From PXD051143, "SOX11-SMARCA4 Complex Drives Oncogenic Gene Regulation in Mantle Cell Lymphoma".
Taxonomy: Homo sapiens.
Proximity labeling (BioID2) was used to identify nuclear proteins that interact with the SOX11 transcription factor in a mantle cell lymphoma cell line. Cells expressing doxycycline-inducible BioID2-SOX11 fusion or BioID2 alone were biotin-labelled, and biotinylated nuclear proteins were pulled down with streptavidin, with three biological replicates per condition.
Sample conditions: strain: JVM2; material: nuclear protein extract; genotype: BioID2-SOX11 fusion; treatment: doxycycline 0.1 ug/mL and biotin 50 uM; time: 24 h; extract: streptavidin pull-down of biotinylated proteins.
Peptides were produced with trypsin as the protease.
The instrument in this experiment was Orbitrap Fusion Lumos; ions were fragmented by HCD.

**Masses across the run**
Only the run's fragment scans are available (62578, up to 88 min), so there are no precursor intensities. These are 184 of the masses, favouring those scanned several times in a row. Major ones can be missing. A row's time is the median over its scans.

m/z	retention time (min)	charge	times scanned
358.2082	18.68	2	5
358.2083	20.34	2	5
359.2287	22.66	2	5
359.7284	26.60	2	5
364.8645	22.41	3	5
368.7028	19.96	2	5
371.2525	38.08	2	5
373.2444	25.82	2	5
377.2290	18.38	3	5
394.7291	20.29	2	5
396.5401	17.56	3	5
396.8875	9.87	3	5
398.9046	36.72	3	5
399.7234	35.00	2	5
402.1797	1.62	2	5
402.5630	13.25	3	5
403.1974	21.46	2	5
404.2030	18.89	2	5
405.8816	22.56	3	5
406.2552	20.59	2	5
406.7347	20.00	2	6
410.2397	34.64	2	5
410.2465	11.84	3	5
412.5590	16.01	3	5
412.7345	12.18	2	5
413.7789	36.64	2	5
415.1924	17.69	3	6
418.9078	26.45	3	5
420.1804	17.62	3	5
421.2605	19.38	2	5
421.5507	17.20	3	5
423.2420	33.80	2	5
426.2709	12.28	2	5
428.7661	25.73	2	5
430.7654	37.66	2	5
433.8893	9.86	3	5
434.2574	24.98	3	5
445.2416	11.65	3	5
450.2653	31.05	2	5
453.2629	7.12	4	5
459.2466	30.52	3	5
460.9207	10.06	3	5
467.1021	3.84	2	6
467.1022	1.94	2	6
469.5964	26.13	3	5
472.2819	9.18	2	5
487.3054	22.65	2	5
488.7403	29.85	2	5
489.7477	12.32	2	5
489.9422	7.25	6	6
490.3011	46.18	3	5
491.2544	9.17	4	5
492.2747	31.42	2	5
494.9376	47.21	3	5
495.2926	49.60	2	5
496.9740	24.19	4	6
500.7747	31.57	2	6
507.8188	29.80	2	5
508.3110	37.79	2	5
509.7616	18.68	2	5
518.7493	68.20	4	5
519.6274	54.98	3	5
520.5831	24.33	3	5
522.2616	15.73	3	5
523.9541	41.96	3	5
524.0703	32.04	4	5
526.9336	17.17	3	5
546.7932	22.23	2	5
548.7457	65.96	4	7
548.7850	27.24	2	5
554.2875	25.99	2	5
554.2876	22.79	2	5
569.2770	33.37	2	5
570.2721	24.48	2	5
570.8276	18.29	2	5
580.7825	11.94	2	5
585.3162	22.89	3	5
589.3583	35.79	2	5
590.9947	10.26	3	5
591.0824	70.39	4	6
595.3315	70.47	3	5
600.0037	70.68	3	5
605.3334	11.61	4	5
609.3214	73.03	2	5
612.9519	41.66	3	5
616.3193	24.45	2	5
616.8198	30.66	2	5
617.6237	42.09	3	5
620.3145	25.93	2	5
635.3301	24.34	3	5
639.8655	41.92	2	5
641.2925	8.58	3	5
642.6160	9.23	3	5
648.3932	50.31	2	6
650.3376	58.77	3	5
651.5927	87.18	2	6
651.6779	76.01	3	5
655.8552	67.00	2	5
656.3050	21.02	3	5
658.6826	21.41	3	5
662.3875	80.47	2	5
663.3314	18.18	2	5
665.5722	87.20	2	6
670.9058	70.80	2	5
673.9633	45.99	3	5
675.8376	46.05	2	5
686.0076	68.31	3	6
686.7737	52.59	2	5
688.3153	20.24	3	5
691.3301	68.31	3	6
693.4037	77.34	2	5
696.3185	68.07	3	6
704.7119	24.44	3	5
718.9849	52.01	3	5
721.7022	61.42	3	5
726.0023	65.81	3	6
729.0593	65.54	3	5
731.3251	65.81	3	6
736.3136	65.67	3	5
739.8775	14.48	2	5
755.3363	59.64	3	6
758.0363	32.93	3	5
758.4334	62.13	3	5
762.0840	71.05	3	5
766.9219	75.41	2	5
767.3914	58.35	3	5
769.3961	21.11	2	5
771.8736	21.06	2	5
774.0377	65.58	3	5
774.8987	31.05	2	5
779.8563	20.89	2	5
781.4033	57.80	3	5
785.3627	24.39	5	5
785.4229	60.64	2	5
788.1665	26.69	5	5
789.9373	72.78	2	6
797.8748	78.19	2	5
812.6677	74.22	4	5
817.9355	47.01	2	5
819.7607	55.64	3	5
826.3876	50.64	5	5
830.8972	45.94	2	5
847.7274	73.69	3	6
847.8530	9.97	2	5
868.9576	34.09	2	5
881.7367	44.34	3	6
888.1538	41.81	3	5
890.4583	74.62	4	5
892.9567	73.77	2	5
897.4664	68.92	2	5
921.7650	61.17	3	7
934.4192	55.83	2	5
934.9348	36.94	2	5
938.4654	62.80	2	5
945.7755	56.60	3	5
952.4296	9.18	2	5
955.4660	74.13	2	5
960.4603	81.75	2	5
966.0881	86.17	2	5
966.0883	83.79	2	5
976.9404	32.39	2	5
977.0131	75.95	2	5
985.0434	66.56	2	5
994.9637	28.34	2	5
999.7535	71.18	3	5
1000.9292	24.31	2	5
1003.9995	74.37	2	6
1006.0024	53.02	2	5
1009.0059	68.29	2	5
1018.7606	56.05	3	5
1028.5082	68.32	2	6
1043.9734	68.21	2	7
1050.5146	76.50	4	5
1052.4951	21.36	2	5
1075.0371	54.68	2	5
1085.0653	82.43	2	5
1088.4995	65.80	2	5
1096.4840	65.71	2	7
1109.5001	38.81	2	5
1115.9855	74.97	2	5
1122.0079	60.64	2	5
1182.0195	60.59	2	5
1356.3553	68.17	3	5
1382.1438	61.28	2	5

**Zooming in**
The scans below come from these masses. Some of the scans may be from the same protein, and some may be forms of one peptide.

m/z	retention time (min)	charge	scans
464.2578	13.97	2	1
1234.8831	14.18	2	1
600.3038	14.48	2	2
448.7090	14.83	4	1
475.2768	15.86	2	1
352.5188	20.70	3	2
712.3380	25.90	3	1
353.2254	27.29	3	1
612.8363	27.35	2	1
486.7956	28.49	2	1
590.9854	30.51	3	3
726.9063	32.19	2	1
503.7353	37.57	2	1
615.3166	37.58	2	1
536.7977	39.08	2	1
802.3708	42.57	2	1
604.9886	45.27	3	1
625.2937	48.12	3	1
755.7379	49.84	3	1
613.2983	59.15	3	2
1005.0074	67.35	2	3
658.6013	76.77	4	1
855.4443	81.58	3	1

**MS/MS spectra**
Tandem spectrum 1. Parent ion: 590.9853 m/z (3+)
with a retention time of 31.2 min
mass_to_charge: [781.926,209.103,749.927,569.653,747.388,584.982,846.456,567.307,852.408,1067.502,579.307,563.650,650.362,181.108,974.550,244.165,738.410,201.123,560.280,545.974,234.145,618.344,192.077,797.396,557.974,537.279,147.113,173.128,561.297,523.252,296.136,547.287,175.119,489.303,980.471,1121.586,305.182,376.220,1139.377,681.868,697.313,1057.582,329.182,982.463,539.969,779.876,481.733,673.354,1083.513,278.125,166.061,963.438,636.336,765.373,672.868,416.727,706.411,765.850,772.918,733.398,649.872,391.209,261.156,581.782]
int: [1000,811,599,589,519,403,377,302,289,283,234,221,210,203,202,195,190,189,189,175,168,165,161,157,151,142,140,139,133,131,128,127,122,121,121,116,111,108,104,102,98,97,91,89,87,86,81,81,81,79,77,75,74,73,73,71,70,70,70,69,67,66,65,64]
Matched peaks:
y1: 147.11
y2: 234.15
y3: 305.18
y4: 376.22
y5: 489.30
y6: 618.34
y7: 747.39
y8: 846.46
y9: 974.55
y10: 1121.59
y10^2+: 561.30
y12^2+: 681.87
y13^2+: 738.41
y14^2+: 781.93
y15^3+: 567.31
b2: 209.10
b3: 296.14
b5: 537.28
b6: 650.36
b7: 797.40
y10-CH4SO: 1057.58
y12-CH4SO^2+: 649.87
y12-H2O^2+: 672.87
y12-NH3^2+: 673.35
y13-CH4SO^2+: 706.41
y14-CH4SO^2+: 749.93
y14-H2O^2+: 772.92
b3-H2O: 278.13
b4-H2O: 391.21
b7-CH4SO: 733.40
a2: 181.11
precursor-CH4SO^3+: 569.65
precursor-H2O^3+: 584.98
internal SI-CO: 173.13
internal SI: 201.12
internal SIQ: 329.18
Top hit: AHSIQIM[Oxidation]KVEEIAASK - secure
Source protein: Large ribosomal subunit protein eL20 (RPL18A, Q02543)

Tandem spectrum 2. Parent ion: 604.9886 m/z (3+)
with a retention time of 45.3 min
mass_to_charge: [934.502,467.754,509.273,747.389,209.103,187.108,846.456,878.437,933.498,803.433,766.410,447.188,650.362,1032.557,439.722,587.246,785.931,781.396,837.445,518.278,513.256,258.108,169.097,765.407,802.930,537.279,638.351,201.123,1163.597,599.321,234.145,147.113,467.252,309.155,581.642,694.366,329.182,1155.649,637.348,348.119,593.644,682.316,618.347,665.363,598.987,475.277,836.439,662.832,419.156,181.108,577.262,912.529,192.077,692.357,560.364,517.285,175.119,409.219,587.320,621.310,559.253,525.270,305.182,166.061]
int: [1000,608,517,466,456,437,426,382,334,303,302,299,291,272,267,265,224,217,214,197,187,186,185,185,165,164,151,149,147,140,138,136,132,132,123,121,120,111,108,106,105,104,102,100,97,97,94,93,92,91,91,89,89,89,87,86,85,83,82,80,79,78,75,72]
Relative to scan 1, this peptide measures about 42.01 Da heavier. Recurring here: that scan's b5, b6, y1, y2, y3, y6, y7 and y8. Moved by the same mass, divided by the ion's charge: that scan's y10 to 1163.60, y14^2+ to 802.93.
Matched peaks:
y1: 147.11
y2: 234.15
y3: 305.18
y6: 618.35
y7: 747.39
y8: 846.46
y9: 1032.56
y10: 1163.60
y14^2+: 802.93
b2: 209.10
b4: 409.22
b5: 537.28
b6: 650.36
b7: 781.40
b11^2+: 662.83
y12-NH3^2+: 694.37
a2: 181.11
precursor-H2O^3+: 598.99
internal SIQ: 329.18
precursor-H2O^3+ iso1: 599.32
y14^2+ iso1: 803.43
Top hit: AHSIQIMK[Carboxymethyl]VEEIAASK - favoured
Source protein: Large ribosomal subunit protein eL20 (RPL18A, Q02543), if the peptide is right

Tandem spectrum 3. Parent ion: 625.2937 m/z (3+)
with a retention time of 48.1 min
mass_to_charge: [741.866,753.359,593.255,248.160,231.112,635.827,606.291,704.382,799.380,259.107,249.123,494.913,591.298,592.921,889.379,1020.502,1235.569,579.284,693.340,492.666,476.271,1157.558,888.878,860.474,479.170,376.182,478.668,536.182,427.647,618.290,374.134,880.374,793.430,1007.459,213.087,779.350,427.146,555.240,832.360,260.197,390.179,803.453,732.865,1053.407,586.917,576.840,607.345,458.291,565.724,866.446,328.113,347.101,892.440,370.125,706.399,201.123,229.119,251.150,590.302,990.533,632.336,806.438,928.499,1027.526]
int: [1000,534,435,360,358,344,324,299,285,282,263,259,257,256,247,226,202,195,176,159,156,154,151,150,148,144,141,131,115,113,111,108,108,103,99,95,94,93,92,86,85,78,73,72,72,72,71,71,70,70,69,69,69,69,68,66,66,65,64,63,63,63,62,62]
Matched peaks:
y2: 248.16
y4: 476.27
y5: 591.30
y6: 704.38
y7: 803.45
y8: 860.47
y9: 1020.50
y10: 1157.56
y10^2+: 579.28
y11^2+: 635.83
y12^2+: 693.34
y13^2+: 741.87
y13^3+: 494.91
y14^2+: 799.38
y13-H2O^2+: 732.87
b2-H2O: 259.11
b3-H2O: 374.13
b9-H2O: 1053.41
a2: 249.12
internal DI-CO: 201.12
internal DP: 213.09
internal DI: 229.12
internal IH: 251.15
internal DPD: 328.11
Top hit: EFDPDIHC[Carbamidomethyl]GVIDLDTK - secure
Source protein: Ataxin-7 (ATXN7, O15265)

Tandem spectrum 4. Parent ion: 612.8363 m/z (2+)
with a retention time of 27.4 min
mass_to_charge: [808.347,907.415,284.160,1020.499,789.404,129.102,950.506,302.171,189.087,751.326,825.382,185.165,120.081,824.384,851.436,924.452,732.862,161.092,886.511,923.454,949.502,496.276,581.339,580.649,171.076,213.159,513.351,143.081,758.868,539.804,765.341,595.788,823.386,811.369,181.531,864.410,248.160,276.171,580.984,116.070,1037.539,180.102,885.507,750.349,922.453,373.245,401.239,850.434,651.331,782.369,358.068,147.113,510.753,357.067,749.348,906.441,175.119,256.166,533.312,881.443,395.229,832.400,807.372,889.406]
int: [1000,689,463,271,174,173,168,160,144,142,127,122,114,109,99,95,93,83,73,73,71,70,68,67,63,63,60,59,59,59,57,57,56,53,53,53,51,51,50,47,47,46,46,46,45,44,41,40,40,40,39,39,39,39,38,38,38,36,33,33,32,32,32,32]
Matched peaks:
y1: 147.11
y7: 850.43
b2: 276.17
b8: 949.50
y1-H2O: 129.10
y8-CH4SO: 885.51
imm F: 120.08
Top hit: FKVSQVIM[Oxidation]EK - probable
Source protein: PC4 and SFRS1-interacting protein (PSIP1, O75475)

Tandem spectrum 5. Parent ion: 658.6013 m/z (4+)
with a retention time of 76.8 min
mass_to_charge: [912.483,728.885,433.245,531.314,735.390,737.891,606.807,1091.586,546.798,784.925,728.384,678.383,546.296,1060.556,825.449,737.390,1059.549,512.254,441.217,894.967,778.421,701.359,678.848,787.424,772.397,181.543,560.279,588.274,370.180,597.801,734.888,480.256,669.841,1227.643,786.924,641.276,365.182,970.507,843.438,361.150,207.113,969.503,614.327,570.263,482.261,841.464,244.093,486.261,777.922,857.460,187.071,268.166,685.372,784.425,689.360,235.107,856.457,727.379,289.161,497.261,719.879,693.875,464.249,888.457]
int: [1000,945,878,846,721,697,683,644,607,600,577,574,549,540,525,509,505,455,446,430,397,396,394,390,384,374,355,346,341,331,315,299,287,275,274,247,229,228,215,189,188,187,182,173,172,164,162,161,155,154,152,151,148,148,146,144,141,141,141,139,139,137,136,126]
Matched peaks:
y5: 531.31
y6: 678.38
y7: 825.45
y8: 912.48
y9: 1059.55
b11: 1091.59
b11^2+: 546.30
b14^2+: 693.88
b15^2+: 737.39
b16^2+: 786.92
y11-H2O: 1227.64
y11-H2O^2+: 614.33
b15-H2O^2+: 728.38
b16-H2O^2+: 777.92
b18-H2O^2+: 894.97
internal AVP: 268.17
internal PPTSV: 482.26
b11^2+ iso1: 546.80
b15-H2O^2+ iso1: 728.89
b15^2+ iso1: 737.89
b16^2+ iso1: 787.42
y9 iso1: 1060.56
Top hit: HSSSSKPPLAVPPTSVFSFFPSLSK - probable
Source protein: Ataxin-7 (ATXN7, O15265)

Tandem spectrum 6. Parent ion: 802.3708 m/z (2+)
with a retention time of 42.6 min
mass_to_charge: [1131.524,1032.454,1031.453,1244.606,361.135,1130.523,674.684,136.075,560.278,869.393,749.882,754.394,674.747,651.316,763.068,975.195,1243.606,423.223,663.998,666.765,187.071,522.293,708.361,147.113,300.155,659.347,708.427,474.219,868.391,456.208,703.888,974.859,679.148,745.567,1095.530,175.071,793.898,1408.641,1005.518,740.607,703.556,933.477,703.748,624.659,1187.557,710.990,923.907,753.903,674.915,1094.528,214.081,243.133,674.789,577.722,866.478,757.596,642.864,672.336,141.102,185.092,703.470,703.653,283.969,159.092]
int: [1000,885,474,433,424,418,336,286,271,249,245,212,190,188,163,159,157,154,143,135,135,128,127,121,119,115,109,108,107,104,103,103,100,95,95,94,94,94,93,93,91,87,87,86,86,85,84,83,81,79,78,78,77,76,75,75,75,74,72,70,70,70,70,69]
Matched peaks:
y1: 147.11
y3: 423.22
y4: 522.29
y6: 708.36
y7: 868.39
y8: 1031.45
y9: 1130.52
y10: 1243.61
b2: 175.07
b4: 361.14
b5: 474.22
b3-H2O: 214.08
b5-H2O: 456.21
internal GEI: 300.16
imm Y: 136.08
Top hit: SSGEIVYC[Carbamidomethyl]GQ[Deamidated]VFEK - secure
Source protein: Large ribosomal subunit protein eL20 (RPL18A, Q02543)

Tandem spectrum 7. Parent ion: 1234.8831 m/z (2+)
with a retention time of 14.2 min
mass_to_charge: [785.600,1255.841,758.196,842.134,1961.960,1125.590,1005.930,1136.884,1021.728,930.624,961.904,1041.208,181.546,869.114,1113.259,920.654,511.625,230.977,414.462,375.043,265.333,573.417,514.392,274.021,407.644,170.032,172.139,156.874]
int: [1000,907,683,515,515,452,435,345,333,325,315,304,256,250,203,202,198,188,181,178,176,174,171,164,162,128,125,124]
Matched peaks: no ion series assigned
Top hit: none found

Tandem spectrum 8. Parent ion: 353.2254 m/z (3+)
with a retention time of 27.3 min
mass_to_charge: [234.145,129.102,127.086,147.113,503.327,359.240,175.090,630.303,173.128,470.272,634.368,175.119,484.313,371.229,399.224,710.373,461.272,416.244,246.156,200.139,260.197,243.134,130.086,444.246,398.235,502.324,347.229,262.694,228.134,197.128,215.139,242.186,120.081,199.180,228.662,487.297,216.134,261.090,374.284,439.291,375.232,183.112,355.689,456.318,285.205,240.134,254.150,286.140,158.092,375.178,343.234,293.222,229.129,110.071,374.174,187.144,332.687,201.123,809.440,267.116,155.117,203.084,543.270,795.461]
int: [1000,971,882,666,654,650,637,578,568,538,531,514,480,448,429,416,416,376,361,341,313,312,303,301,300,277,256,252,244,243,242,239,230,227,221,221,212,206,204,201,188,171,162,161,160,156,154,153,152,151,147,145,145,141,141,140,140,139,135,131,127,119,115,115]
Matched peaks:
y1: 147.11
y2: 234.15
y3: 347.23
y4: 461.27
b2: 242.19
b3: 371.23
b4: 484.31
y1-H2O: 129.10
y1-NH3: 130.09
y2-H2O: 216.13
y4-NH3: 444.25
a3: 343.23
a4: 456.32
Top hit: LKELINISK - secure
Source protein: DNA-directed RNA polymerase II subunit RPB1 (POLR2A, P24928)

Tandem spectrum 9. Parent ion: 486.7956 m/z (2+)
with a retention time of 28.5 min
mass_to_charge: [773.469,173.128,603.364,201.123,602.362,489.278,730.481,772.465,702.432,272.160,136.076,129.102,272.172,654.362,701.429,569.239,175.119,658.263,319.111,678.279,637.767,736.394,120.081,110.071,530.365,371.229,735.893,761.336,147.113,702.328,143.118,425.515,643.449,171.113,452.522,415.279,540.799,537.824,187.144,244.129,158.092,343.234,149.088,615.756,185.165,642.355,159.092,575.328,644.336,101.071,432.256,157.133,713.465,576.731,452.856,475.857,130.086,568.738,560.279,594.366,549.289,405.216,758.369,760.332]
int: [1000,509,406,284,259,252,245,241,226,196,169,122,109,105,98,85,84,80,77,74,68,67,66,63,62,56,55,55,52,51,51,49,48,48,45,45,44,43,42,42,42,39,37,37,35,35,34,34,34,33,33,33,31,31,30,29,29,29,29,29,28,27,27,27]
Matched peaks:
y1: 175.12
y4: 432.26
y5: 489.28
y6: 602.36
y7: 701.43
y8: 772.47
b2: 201.12
b3: 272.16
b4: 371.23
y1-NH3: 158.09
a2: 173.13
a4: 343.23
Top hit: TVAVIGGISR - secure
Source protein: Probable ATP-dependent RNA helicase DDX23 (DDX23, Q9BUQ8)

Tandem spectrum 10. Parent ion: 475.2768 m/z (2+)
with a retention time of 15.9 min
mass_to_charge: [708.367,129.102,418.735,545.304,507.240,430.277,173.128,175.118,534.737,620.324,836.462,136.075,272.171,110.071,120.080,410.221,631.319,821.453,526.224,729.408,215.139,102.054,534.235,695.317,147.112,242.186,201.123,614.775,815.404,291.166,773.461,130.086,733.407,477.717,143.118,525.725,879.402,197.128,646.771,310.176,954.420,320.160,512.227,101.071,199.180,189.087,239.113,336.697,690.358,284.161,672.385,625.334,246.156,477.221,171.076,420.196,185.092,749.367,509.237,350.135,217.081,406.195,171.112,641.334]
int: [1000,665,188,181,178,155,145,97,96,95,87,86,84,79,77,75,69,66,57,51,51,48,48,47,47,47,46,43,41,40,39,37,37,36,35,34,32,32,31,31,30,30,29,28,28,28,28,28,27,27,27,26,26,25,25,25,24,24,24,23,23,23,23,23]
Matched peaks:
y1: 175.12
y2: 246.16
y4: 430.28
y5: 545.30
y6: 708.37
y7: 836.46
y7^2+: 418.74
b2: 242.19
y6-H2O: 690.36
y7-NH3^2+: 410.22
internal YDA: 350.14
imm Y: 136.08
Top hit: IKYDAIAR - secure
Source protein: SNW domain-containing protein 1 (SNW1, Q13573)

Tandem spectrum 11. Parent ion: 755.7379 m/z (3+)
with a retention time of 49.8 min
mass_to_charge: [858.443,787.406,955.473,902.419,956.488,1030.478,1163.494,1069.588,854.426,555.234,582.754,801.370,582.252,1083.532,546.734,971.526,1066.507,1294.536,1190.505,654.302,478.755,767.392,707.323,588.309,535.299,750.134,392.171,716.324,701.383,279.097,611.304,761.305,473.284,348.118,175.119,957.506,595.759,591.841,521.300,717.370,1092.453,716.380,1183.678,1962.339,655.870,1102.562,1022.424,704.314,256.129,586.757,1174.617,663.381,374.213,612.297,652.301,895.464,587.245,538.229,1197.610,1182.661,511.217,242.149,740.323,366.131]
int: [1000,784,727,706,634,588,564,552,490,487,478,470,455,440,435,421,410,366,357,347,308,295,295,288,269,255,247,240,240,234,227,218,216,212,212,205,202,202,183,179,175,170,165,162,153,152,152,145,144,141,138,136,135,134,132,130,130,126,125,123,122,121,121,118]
Matched peaks:
y5: 611.30
y7: 767.39
y8: 854.43
y9: 955.47
y10: 1083.53
b6: 701.38
b9^2+: 478.76
b10: 1069.59
b10^2+: 535.30
b11^2+: 591.84
b12^2+: 655.87
y10-NH3: 1066.51
internal PSA: 256.13
Top hit: KKESDLPSAILQTSGVSEFTK - probable
Source protein: Cell division cycle 5-like protein (CDC5L, Q99459)
Probably co-isolated: ADRDESSPYAAMLAAQDVAQR, 3+, precursor 755.69. Ions: y1 175.12, y3 374.21, y4 473.28, b5 587.25, y5 588.31, b7 761.31, y7 787.41, y8 858.44, y9 971.53, b10 1092.45, y10 1102.56, b11 1163.49, b12 1294.54

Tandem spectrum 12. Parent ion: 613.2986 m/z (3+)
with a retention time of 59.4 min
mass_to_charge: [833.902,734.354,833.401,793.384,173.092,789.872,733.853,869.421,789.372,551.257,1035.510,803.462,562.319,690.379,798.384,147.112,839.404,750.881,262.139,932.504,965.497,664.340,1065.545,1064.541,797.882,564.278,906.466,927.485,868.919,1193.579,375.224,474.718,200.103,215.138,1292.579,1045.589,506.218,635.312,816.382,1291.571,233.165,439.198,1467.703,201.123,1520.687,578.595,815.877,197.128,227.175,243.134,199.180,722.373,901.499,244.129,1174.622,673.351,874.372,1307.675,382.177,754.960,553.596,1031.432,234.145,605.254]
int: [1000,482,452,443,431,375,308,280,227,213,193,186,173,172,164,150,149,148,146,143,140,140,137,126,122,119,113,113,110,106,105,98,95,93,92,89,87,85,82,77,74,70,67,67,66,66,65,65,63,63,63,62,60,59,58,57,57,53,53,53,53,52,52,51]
Matched peaks:
y1: 147.11
y2: 262.14
y3: 375.22
y7: 927.49
y8: 1064.54
y9: 1193.58
y11^2+: 733.85
y12^2+: 797.88
y13^2+: 833.40
y14^2+: 868.92
b2: 173.09
b3: 244.13
y12-NH3^2+: 789.37
y11^2+ iso1: 734.35
y12-NH3^2+ iso1: 789.87
y12^2+ iso1: 798.38
y8 iso1: 1065.55
Top hit: TAAQC[Carbamidomethyl]LEHYEFLLDK - secure
Source protein: Cell division cycle 5-like protein (CDC5L, Q99459)

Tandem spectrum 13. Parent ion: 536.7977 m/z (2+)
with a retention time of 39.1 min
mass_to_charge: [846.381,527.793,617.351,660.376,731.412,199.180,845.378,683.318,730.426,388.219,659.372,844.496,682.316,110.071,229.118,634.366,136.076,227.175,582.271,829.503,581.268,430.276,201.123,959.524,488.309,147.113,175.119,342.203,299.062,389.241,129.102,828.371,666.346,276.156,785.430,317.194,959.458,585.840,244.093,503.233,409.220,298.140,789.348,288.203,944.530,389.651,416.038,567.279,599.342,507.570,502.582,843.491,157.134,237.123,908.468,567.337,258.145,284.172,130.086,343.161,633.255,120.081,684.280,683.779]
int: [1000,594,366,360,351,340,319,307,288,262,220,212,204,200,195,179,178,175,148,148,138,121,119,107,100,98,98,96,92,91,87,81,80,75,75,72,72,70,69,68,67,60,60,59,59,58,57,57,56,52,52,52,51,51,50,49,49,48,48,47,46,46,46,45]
Matched peaks:
y1: 147.11
y2: 276.16
y3: 389.24
y4: 488.31
y5: 617.35
y7: 829.50
y8: 944.53
b2: 244.09
b3: 343.16
y1-H2O: 129.10
y1-NH3: 130.09
y2-H2O: 258.15
y5-H2O: 599.34
b5-H2O: 567.28
b6-H2O: 666.35
b8-H2O: 908.47
precursor-H2O^2+: 527.79
internal VIE: 342.20
Top hit: QDVIEVIEK - secure
Source protein: DNA-directed RNA polymerase II subunit RPB1 (POLR2A, P24928)
Probably co-isolated: LLYTGDFSR, 2+, precursor 536.28. Ions: y1 175.12, b2 227.18, y3 409.22, y5 581.27, y6 682.32, y7 845.38

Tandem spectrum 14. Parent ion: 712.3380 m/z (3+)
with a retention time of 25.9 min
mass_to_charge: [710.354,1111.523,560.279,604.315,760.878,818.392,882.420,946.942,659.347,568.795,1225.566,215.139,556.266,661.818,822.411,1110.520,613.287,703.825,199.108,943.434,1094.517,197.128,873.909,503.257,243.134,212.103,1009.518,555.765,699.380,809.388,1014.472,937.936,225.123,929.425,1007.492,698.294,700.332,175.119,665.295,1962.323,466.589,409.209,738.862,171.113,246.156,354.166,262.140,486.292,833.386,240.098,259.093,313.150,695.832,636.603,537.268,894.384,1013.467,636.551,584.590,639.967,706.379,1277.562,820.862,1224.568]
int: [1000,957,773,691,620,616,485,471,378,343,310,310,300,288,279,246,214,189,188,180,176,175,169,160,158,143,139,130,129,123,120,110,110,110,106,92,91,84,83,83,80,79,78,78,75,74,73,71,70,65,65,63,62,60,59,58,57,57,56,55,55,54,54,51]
Matched peaks:
y1: 175.12
y9^2+: 568.80
y10^2+: 604.32
y12^2+: 710.35
y13^2+: 760.88
y14^2+: 818.39
y15^2+: 882.42
y16^2+: 946.94
b2: 243.13
y9-NH3^2+: 560.28
y15-NH3^2+: 873.91
y16-H2O^2+: 937.94
b2-H2O: 225.12
b3-H2O: 354.17
b6-H2O: 698.29
a2: 215.14
Top hit: ELEQDTPDAPPRPTSYYR - secure
Source protein: Peregrin (BRPF1, P55201)
Probably co-isolated: TPNPANQYQFDK, 2+, precursor 711.84. Ions: b2 199.11, y2 262.14, b3 313.15, y3 409.21, y4 537.27, y5 700.33, y8 1013.47, y9 1110.52, y10 1224.57

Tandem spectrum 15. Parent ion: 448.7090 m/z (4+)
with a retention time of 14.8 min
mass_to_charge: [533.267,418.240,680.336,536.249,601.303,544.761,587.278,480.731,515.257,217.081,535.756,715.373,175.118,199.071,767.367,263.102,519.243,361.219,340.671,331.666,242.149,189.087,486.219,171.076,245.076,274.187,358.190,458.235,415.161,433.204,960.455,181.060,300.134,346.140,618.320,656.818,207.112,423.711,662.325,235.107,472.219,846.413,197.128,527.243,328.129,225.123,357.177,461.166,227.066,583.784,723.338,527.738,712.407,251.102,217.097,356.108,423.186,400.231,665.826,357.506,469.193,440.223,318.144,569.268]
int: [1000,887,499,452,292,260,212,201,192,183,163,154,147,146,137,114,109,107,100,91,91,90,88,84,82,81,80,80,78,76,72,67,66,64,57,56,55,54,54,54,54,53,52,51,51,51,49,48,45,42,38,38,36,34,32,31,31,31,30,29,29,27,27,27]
Matched peaks:
y1: 175.12
y5: 587.28
b2: 235.11
y5-H2O: 569.27
b2-H2O: 217.10
a2: 207.11
Top hit: FSVPSGSSPGSQSDAEPR - probable
Source protein: Centrosomal protein of 192 kDa (CEP192, Q8TEP8)

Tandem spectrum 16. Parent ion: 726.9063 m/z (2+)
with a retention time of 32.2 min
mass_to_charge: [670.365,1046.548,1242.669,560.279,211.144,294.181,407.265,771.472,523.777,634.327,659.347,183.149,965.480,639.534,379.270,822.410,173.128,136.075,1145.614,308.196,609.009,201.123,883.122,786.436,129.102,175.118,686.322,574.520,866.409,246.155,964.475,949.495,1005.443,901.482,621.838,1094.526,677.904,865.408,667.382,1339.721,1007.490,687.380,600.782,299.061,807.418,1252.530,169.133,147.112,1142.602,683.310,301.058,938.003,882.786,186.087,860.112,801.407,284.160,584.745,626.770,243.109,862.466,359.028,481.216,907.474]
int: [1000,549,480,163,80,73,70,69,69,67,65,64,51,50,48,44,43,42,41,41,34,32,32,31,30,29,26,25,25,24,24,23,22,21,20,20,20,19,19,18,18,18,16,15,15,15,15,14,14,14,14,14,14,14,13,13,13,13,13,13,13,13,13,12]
Matched peaks:
y1: 175.12
y8: 862.47
y9: 949.50
y10: 1046.55
y10^2+: 523.78
y11: 1145.61
y12: 1242.67
y12^2+: 621.84
y13: 1339.72
y13^2+: 670.37
b2: 211.14
b3: 308.20
b4: 407.27
a2: 183.15
a4: 379.27
internal IS-CO: 173.13
internal IS: 201.12
internal VPS: 284.16
internal PPV: 294.18
Top hit: IPPVPSTTSPISTR - secure
Source protein: Ataxin-7 (ATXN7, O15265)

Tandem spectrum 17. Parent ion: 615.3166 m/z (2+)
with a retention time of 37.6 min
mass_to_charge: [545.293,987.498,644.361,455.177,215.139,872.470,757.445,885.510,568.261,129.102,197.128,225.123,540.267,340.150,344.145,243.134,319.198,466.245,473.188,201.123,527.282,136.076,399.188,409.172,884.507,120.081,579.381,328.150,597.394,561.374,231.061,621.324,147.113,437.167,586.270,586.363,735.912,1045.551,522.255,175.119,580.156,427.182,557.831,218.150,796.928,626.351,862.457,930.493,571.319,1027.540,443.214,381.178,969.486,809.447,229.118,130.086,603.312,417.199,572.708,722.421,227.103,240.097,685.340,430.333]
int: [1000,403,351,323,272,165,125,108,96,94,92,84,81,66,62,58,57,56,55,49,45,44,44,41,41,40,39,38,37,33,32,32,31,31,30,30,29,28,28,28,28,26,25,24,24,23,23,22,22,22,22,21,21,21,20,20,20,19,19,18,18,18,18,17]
Matched peaks:
y1: 147.11
y2: 218.15
y3: 319.20
y5: 545.29
y6: 644.36
y7: 757.45
y8: 872.47
y9: 987.50
b2: 243.13
b4: 473.19
b5: 586.27
b6: 685.34
y1-H2O: 129.10
y1-NH3: 130.09
y2-NH3: 201.12
y5-H2O: 527.28
y6-H2O: 626.35
y9-H2O: 969.49
b2-H2O: 225.12
b3-H2O: 340.15
b4-H2O: 455.18
b5-H2O: 568.26
a2: 215.14
internal VP: 197.13
internal PE: 227.10
internal LD: 229.12
internal DD: 231.06
internal PET: 328.15
internal LDD: 344.15
internal PETA: 399.19
internal DDLV: 443.21
Top hit: ELDDLVPETAK - secure
Source protein: Isoform 2 of SWI/SNF complex subunit SMARCC2 (SMARCC2, Q8TAQ2-2)

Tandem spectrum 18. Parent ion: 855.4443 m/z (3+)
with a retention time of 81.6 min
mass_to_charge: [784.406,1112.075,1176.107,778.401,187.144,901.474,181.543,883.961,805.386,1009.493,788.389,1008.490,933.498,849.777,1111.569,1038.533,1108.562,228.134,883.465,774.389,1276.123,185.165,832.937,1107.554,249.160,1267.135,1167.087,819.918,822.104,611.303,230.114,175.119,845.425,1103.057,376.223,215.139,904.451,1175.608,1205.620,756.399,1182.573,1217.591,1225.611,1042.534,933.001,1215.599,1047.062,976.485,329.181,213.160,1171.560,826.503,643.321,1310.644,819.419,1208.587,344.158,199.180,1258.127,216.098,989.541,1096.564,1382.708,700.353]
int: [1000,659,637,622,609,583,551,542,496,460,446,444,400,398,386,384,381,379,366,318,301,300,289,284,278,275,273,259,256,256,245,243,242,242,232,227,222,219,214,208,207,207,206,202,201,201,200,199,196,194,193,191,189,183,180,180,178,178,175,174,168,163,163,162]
Matched peaks:
y1: 175.12
y6: 788.39
y7: 901.47
y8: 1038.53
y11: 1310.64
y14^2+: 819.42
y15^2+: 883.47
y16^2+: 933.00
y17^2+: 989.54
y18^2+: 1047.06
y19^2+: 1111.57
y20^2+: 1175.61
b2: 215.14
b6: 700.35
b9: 1042.53
y19-NH3^2+: 1103.06
y20-NH3^2+: 1167.09
a2: 187.14
precursor-NH3^3+: 849.78
y14^2+ iso1: 819.92
y15^2+ iso1: 883.96
y16^2+ iso1: 933.50
y19^2+ iso1: 1112.08
Top hit: TLQEDLVKDVLSNAHIQNELER - probable
Source protein: DNA-directed RNA polymerase II subunit RPB1 (POLR2A, P24928)

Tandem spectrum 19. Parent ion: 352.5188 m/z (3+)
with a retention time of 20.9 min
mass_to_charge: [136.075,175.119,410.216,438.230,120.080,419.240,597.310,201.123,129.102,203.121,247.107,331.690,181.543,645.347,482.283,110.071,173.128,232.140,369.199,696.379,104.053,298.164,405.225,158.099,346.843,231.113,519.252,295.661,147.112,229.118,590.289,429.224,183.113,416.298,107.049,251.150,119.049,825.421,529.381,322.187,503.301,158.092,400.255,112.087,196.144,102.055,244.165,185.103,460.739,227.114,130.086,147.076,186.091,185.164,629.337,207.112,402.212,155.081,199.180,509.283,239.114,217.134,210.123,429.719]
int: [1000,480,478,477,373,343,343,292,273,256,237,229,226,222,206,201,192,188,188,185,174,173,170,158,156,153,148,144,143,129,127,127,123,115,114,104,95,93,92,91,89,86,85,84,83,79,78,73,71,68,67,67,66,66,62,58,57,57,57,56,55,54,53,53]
Matched peaks:
y1: 175.12
y2: 232.14
y3: 369.20
y3^2+: 185.10
y4: 482.28
y5: 597.31
y6: 696.38
y7: 825.42
b2: 231.11
y1-NH3: 158.09
a2: 203.12
precursor-NH3^3+: 346.84
imm E: 102.06
imm M: 104.05
imm H: 110.07
imm R-NH3: 112.09
Top hit: MVEVDLHGR - probable
Source protein: Peregrin (BRPF1, P55201)

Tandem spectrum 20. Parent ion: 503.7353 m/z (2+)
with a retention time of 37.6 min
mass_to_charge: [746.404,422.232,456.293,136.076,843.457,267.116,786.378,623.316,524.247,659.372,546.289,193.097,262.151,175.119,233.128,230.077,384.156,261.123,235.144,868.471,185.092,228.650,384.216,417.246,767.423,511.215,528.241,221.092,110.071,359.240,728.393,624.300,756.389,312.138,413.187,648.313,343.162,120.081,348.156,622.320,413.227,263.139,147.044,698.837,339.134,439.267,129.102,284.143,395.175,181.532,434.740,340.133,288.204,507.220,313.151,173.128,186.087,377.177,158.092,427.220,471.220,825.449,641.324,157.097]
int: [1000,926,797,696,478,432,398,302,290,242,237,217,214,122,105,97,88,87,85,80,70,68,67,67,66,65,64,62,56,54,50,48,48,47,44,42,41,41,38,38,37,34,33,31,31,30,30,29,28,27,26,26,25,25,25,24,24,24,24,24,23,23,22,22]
Matched peaks:
y1: 175.12
y2: 262.15
y3: 377.18
y4: 524.25
y5: 623.32
y6: 786.38
b2: 221.09
b3: 384.16
y1-NH3: 158.09
y4-NH3: 507.22
a2: 193.10
imm F: 120.08
imm Y: 136.08
Top hit: GYYVFDSR - secure
Source protein: Ataxin-7 (ATXN7, O15265)
Probably co-isolated: YPSLELER, 2+, precursor 503.76. Ions: b2 261.12, b3 348.16, y3 417.25, y4 546.29, y5 659.37, y6 746.40, y7 843.46

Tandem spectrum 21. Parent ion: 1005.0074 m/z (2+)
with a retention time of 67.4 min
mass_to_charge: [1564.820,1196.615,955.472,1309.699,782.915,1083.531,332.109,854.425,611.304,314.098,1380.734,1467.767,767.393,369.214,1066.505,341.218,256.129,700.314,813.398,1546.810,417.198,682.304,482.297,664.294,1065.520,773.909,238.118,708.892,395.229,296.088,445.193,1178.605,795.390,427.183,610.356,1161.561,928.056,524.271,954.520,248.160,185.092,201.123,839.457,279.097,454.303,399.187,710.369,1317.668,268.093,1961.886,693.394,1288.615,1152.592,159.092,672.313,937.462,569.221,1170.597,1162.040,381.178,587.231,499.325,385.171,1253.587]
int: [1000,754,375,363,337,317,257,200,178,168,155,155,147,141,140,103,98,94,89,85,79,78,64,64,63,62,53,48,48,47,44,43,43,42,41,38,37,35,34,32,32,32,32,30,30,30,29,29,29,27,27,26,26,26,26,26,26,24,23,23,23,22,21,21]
Compared with scan 11, the neutral mass is about 256.19 Da lighter. Shared peaks include that scan's y5, y7, y8, y9 and y10. Shifted by that mass: scan 11's b6 to 445.19 (b4 here), b10 to 813.40 (b8 here).
Matched peaks:
y2: 248.16
y3: 395.23
y4: 524.27
y5: 611.30
y6: 710.37
y7: 767.39
y8: 854.43
y9: 955.47
y10: 1083.53
y11: 1196.62
y12: 1309.70
y13: 1380.73
y14: 1467.77
y15: 1564.82
y15^2+: 782.92
y16^2+: 839.46
b3: 332.11
b4: 445.19
b7: 700.31
b8: 813.40
y9-H2O: 937.46
y10-H2O: 1065.52
y10-NH3: 1066.51
y11-H2O: 1178.61
y15-H2O: 1546.81
y15-H2O^2+: 773.91
b3-H2O: 314.10
b4-H2O: 427.18
b7-H2O: 682.30
b8-H2O: 795.39
a4: 417.20
internal PS: 185.09
internal PSA-H2O: 238.12
internal PSA: 256.13
internal LPSA: 369.21
internal PSAIL: 482.30
internal PSAILQ: 610.36
Top hit: ESDLPSAILQTSGVSEFTK - secure
Source protein: Cell division cycle 5-like protein (CDC5L, Q99459)

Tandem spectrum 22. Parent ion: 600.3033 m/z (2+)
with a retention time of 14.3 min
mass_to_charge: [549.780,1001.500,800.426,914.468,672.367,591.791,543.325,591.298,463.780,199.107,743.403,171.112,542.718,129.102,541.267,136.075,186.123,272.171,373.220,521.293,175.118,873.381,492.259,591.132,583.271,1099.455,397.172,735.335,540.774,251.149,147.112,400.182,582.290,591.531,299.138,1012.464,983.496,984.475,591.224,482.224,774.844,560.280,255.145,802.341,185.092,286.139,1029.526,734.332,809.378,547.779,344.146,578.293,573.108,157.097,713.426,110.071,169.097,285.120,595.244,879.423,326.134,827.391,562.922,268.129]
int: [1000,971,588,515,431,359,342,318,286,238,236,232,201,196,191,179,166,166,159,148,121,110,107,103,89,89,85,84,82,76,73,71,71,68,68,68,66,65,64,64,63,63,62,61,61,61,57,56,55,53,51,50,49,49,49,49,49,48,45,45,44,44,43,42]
Matched peaks:
y1: 175.12
y2: 272.17
y3: 373.22
y5: 543.33
y6: 672.37
y7: 743.40
y8: 800.43
y9: 914.47
y10: 1001.50
y11^2+: 549.78
b2: 199.11
b3: 286.14
b4: 400.18
b9: 827.39
y2-NH3: 255.15
y10-H2O: 983.50
y10-NH3: 984.48
y11-H2O^2+: 540.77
y11-NH3^2+: 541.27
b3-H2O: 268.13
b9-H2O: 809.38
a2: 171.11
precursor-H2O^2+: 591.30
precursor-NH3^2+: 591.79
internal PS-CO: 157.10
internal PS: 185.09
Top hit: TPSNGAEGLTPR - secure
Source protein: Cell division cycle 5-like protein (CDC5L, Q99459)

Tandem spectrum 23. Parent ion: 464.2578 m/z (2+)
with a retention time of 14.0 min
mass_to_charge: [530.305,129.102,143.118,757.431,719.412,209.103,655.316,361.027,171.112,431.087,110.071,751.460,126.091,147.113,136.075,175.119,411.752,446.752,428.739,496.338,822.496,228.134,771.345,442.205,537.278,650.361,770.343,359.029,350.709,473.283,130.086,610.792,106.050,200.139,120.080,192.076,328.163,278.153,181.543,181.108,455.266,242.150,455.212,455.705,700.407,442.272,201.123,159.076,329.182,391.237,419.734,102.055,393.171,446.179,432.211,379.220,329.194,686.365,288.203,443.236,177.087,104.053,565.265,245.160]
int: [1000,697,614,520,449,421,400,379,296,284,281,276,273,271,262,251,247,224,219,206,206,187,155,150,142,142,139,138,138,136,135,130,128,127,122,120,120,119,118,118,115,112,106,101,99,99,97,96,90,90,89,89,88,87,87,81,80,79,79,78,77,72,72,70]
Against scan 1, the neutral mass is about 843.43 Da lighter. Shared peaks include scan 1's b2, b5, b6 and y1. Moved by the same mass: that scan's y10 to 278.15 (y2 here).
Matched peaks:
y1: 147.11
y2: 278.15
y3: 391.24
y6: 719.41
y7^2+: 428.74
b2: 209.10
b5: 537.28
b6: 650.36
y1-H2O: 129.10
y1-NH3: 130.09
y7-H2O^2+: 419.73
a2: 181.11
internal SIQ: 329.18
imm M: 104.05
imm H: 110.07
Top hit: AHSIQIMK - secure
Source protein: Large ribosomal subunit protein eL20 (RPL18A, Q02543)

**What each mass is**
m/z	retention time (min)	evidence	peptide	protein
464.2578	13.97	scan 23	AHSIQIMK	RPL18A
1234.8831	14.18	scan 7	unassigned	-
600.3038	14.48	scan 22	TPSNGAEGLTPR	CDC5L
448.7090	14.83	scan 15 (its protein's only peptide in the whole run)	FSVPSGSSPGSQSDAEPR	CEP192 (rests on one peptide)
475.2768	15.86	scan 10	IKYDAIAR	SNW1
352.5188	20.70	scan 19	MVEVDLHGR	BRPF1
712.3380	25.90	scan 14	ELEQDTPDAPPRPTSYYR	BRPF1
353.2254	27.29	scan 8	LKELINISK	POLR2A
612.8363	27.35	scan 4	FKVSQVIM[Oxidation]EK	PSIP1
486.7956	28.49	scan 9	TVAVIGGISR	DDX23
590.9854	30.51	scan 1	AHSIQIM[Oxidation]KVEEIAASK	RPL18A
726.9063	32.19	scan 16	IPPVPSTTSPISTR	ATXN7
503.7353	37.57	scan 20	GYYVFDSR	ATXN7
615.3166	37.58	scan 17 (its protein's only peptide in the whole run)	ELDDLVPETAK	SMARCC2 (rests on one peptide)
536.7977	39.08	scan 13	QDVIEVIEK	POLR2A
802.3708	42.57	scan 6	SSGEIVYC[Carbamidomethyl]GQ[Deamidated]VFEK	RPL18A
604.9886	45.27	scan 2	AHSIQIMK[Carboxymethyl]VEEIAASK (uncertain)	RPL18A, if the peptide is right
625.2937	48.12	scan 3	EFDPDIHC[Carbamidomethyl]GVIDLDTK	ATXN7
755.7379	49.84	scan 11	KKESDLPSAILQTSGVSEFTK	CDC5L
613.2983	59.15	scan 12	TAAQC[Carbamidomethyl]LEHYEFLLDK	CDC5L
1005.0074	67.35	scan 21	ESDLPSAILQTSGVSEFTK	CDC5L
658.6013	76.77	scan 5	HSSSSKPPLAVPPTSVFSFFPSLSK	ATXN7
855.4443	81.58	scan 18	TLQEDLVKDVLSNAHIQNELER	POLR2A

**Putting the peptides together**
- Scans 1, 6 and 23: 3 peptides of Large ribosomal subunit protein eL20 (RPL18A, Q02543). These scans cover residues 57-70 and 121-136 of its 176 residues. Scan 2 may belong here too.
- Scans 3, 5, 16 and 20: 4 peptides of Ataxin-7 (ATXN7, O15265). These scans cover residues 170-194, 340-355, 532-539 and 563-576 of its 892 residues.
- Scans 8, 13 and 18: 3 peptides of DNA-directed RNA polymerase II subunit RPB1 (POLR2A, P24928). These scans cover residues 711-719, 933-954 and 1124-1132 of its 1970 residues.
- Scans 11, 12, 21 and 22: 4 peptides of Cell division cycle 5-like protein (CDC5L, Q99459). These scans cover residues 92-106, 270-290 and 415-426 of its 802 residues.
- Scans 14 and 19: 2 peptides of Peregrin (BRPF1, P55201). These scans cover residues 98-106 and 183-200 of its 1214 residues.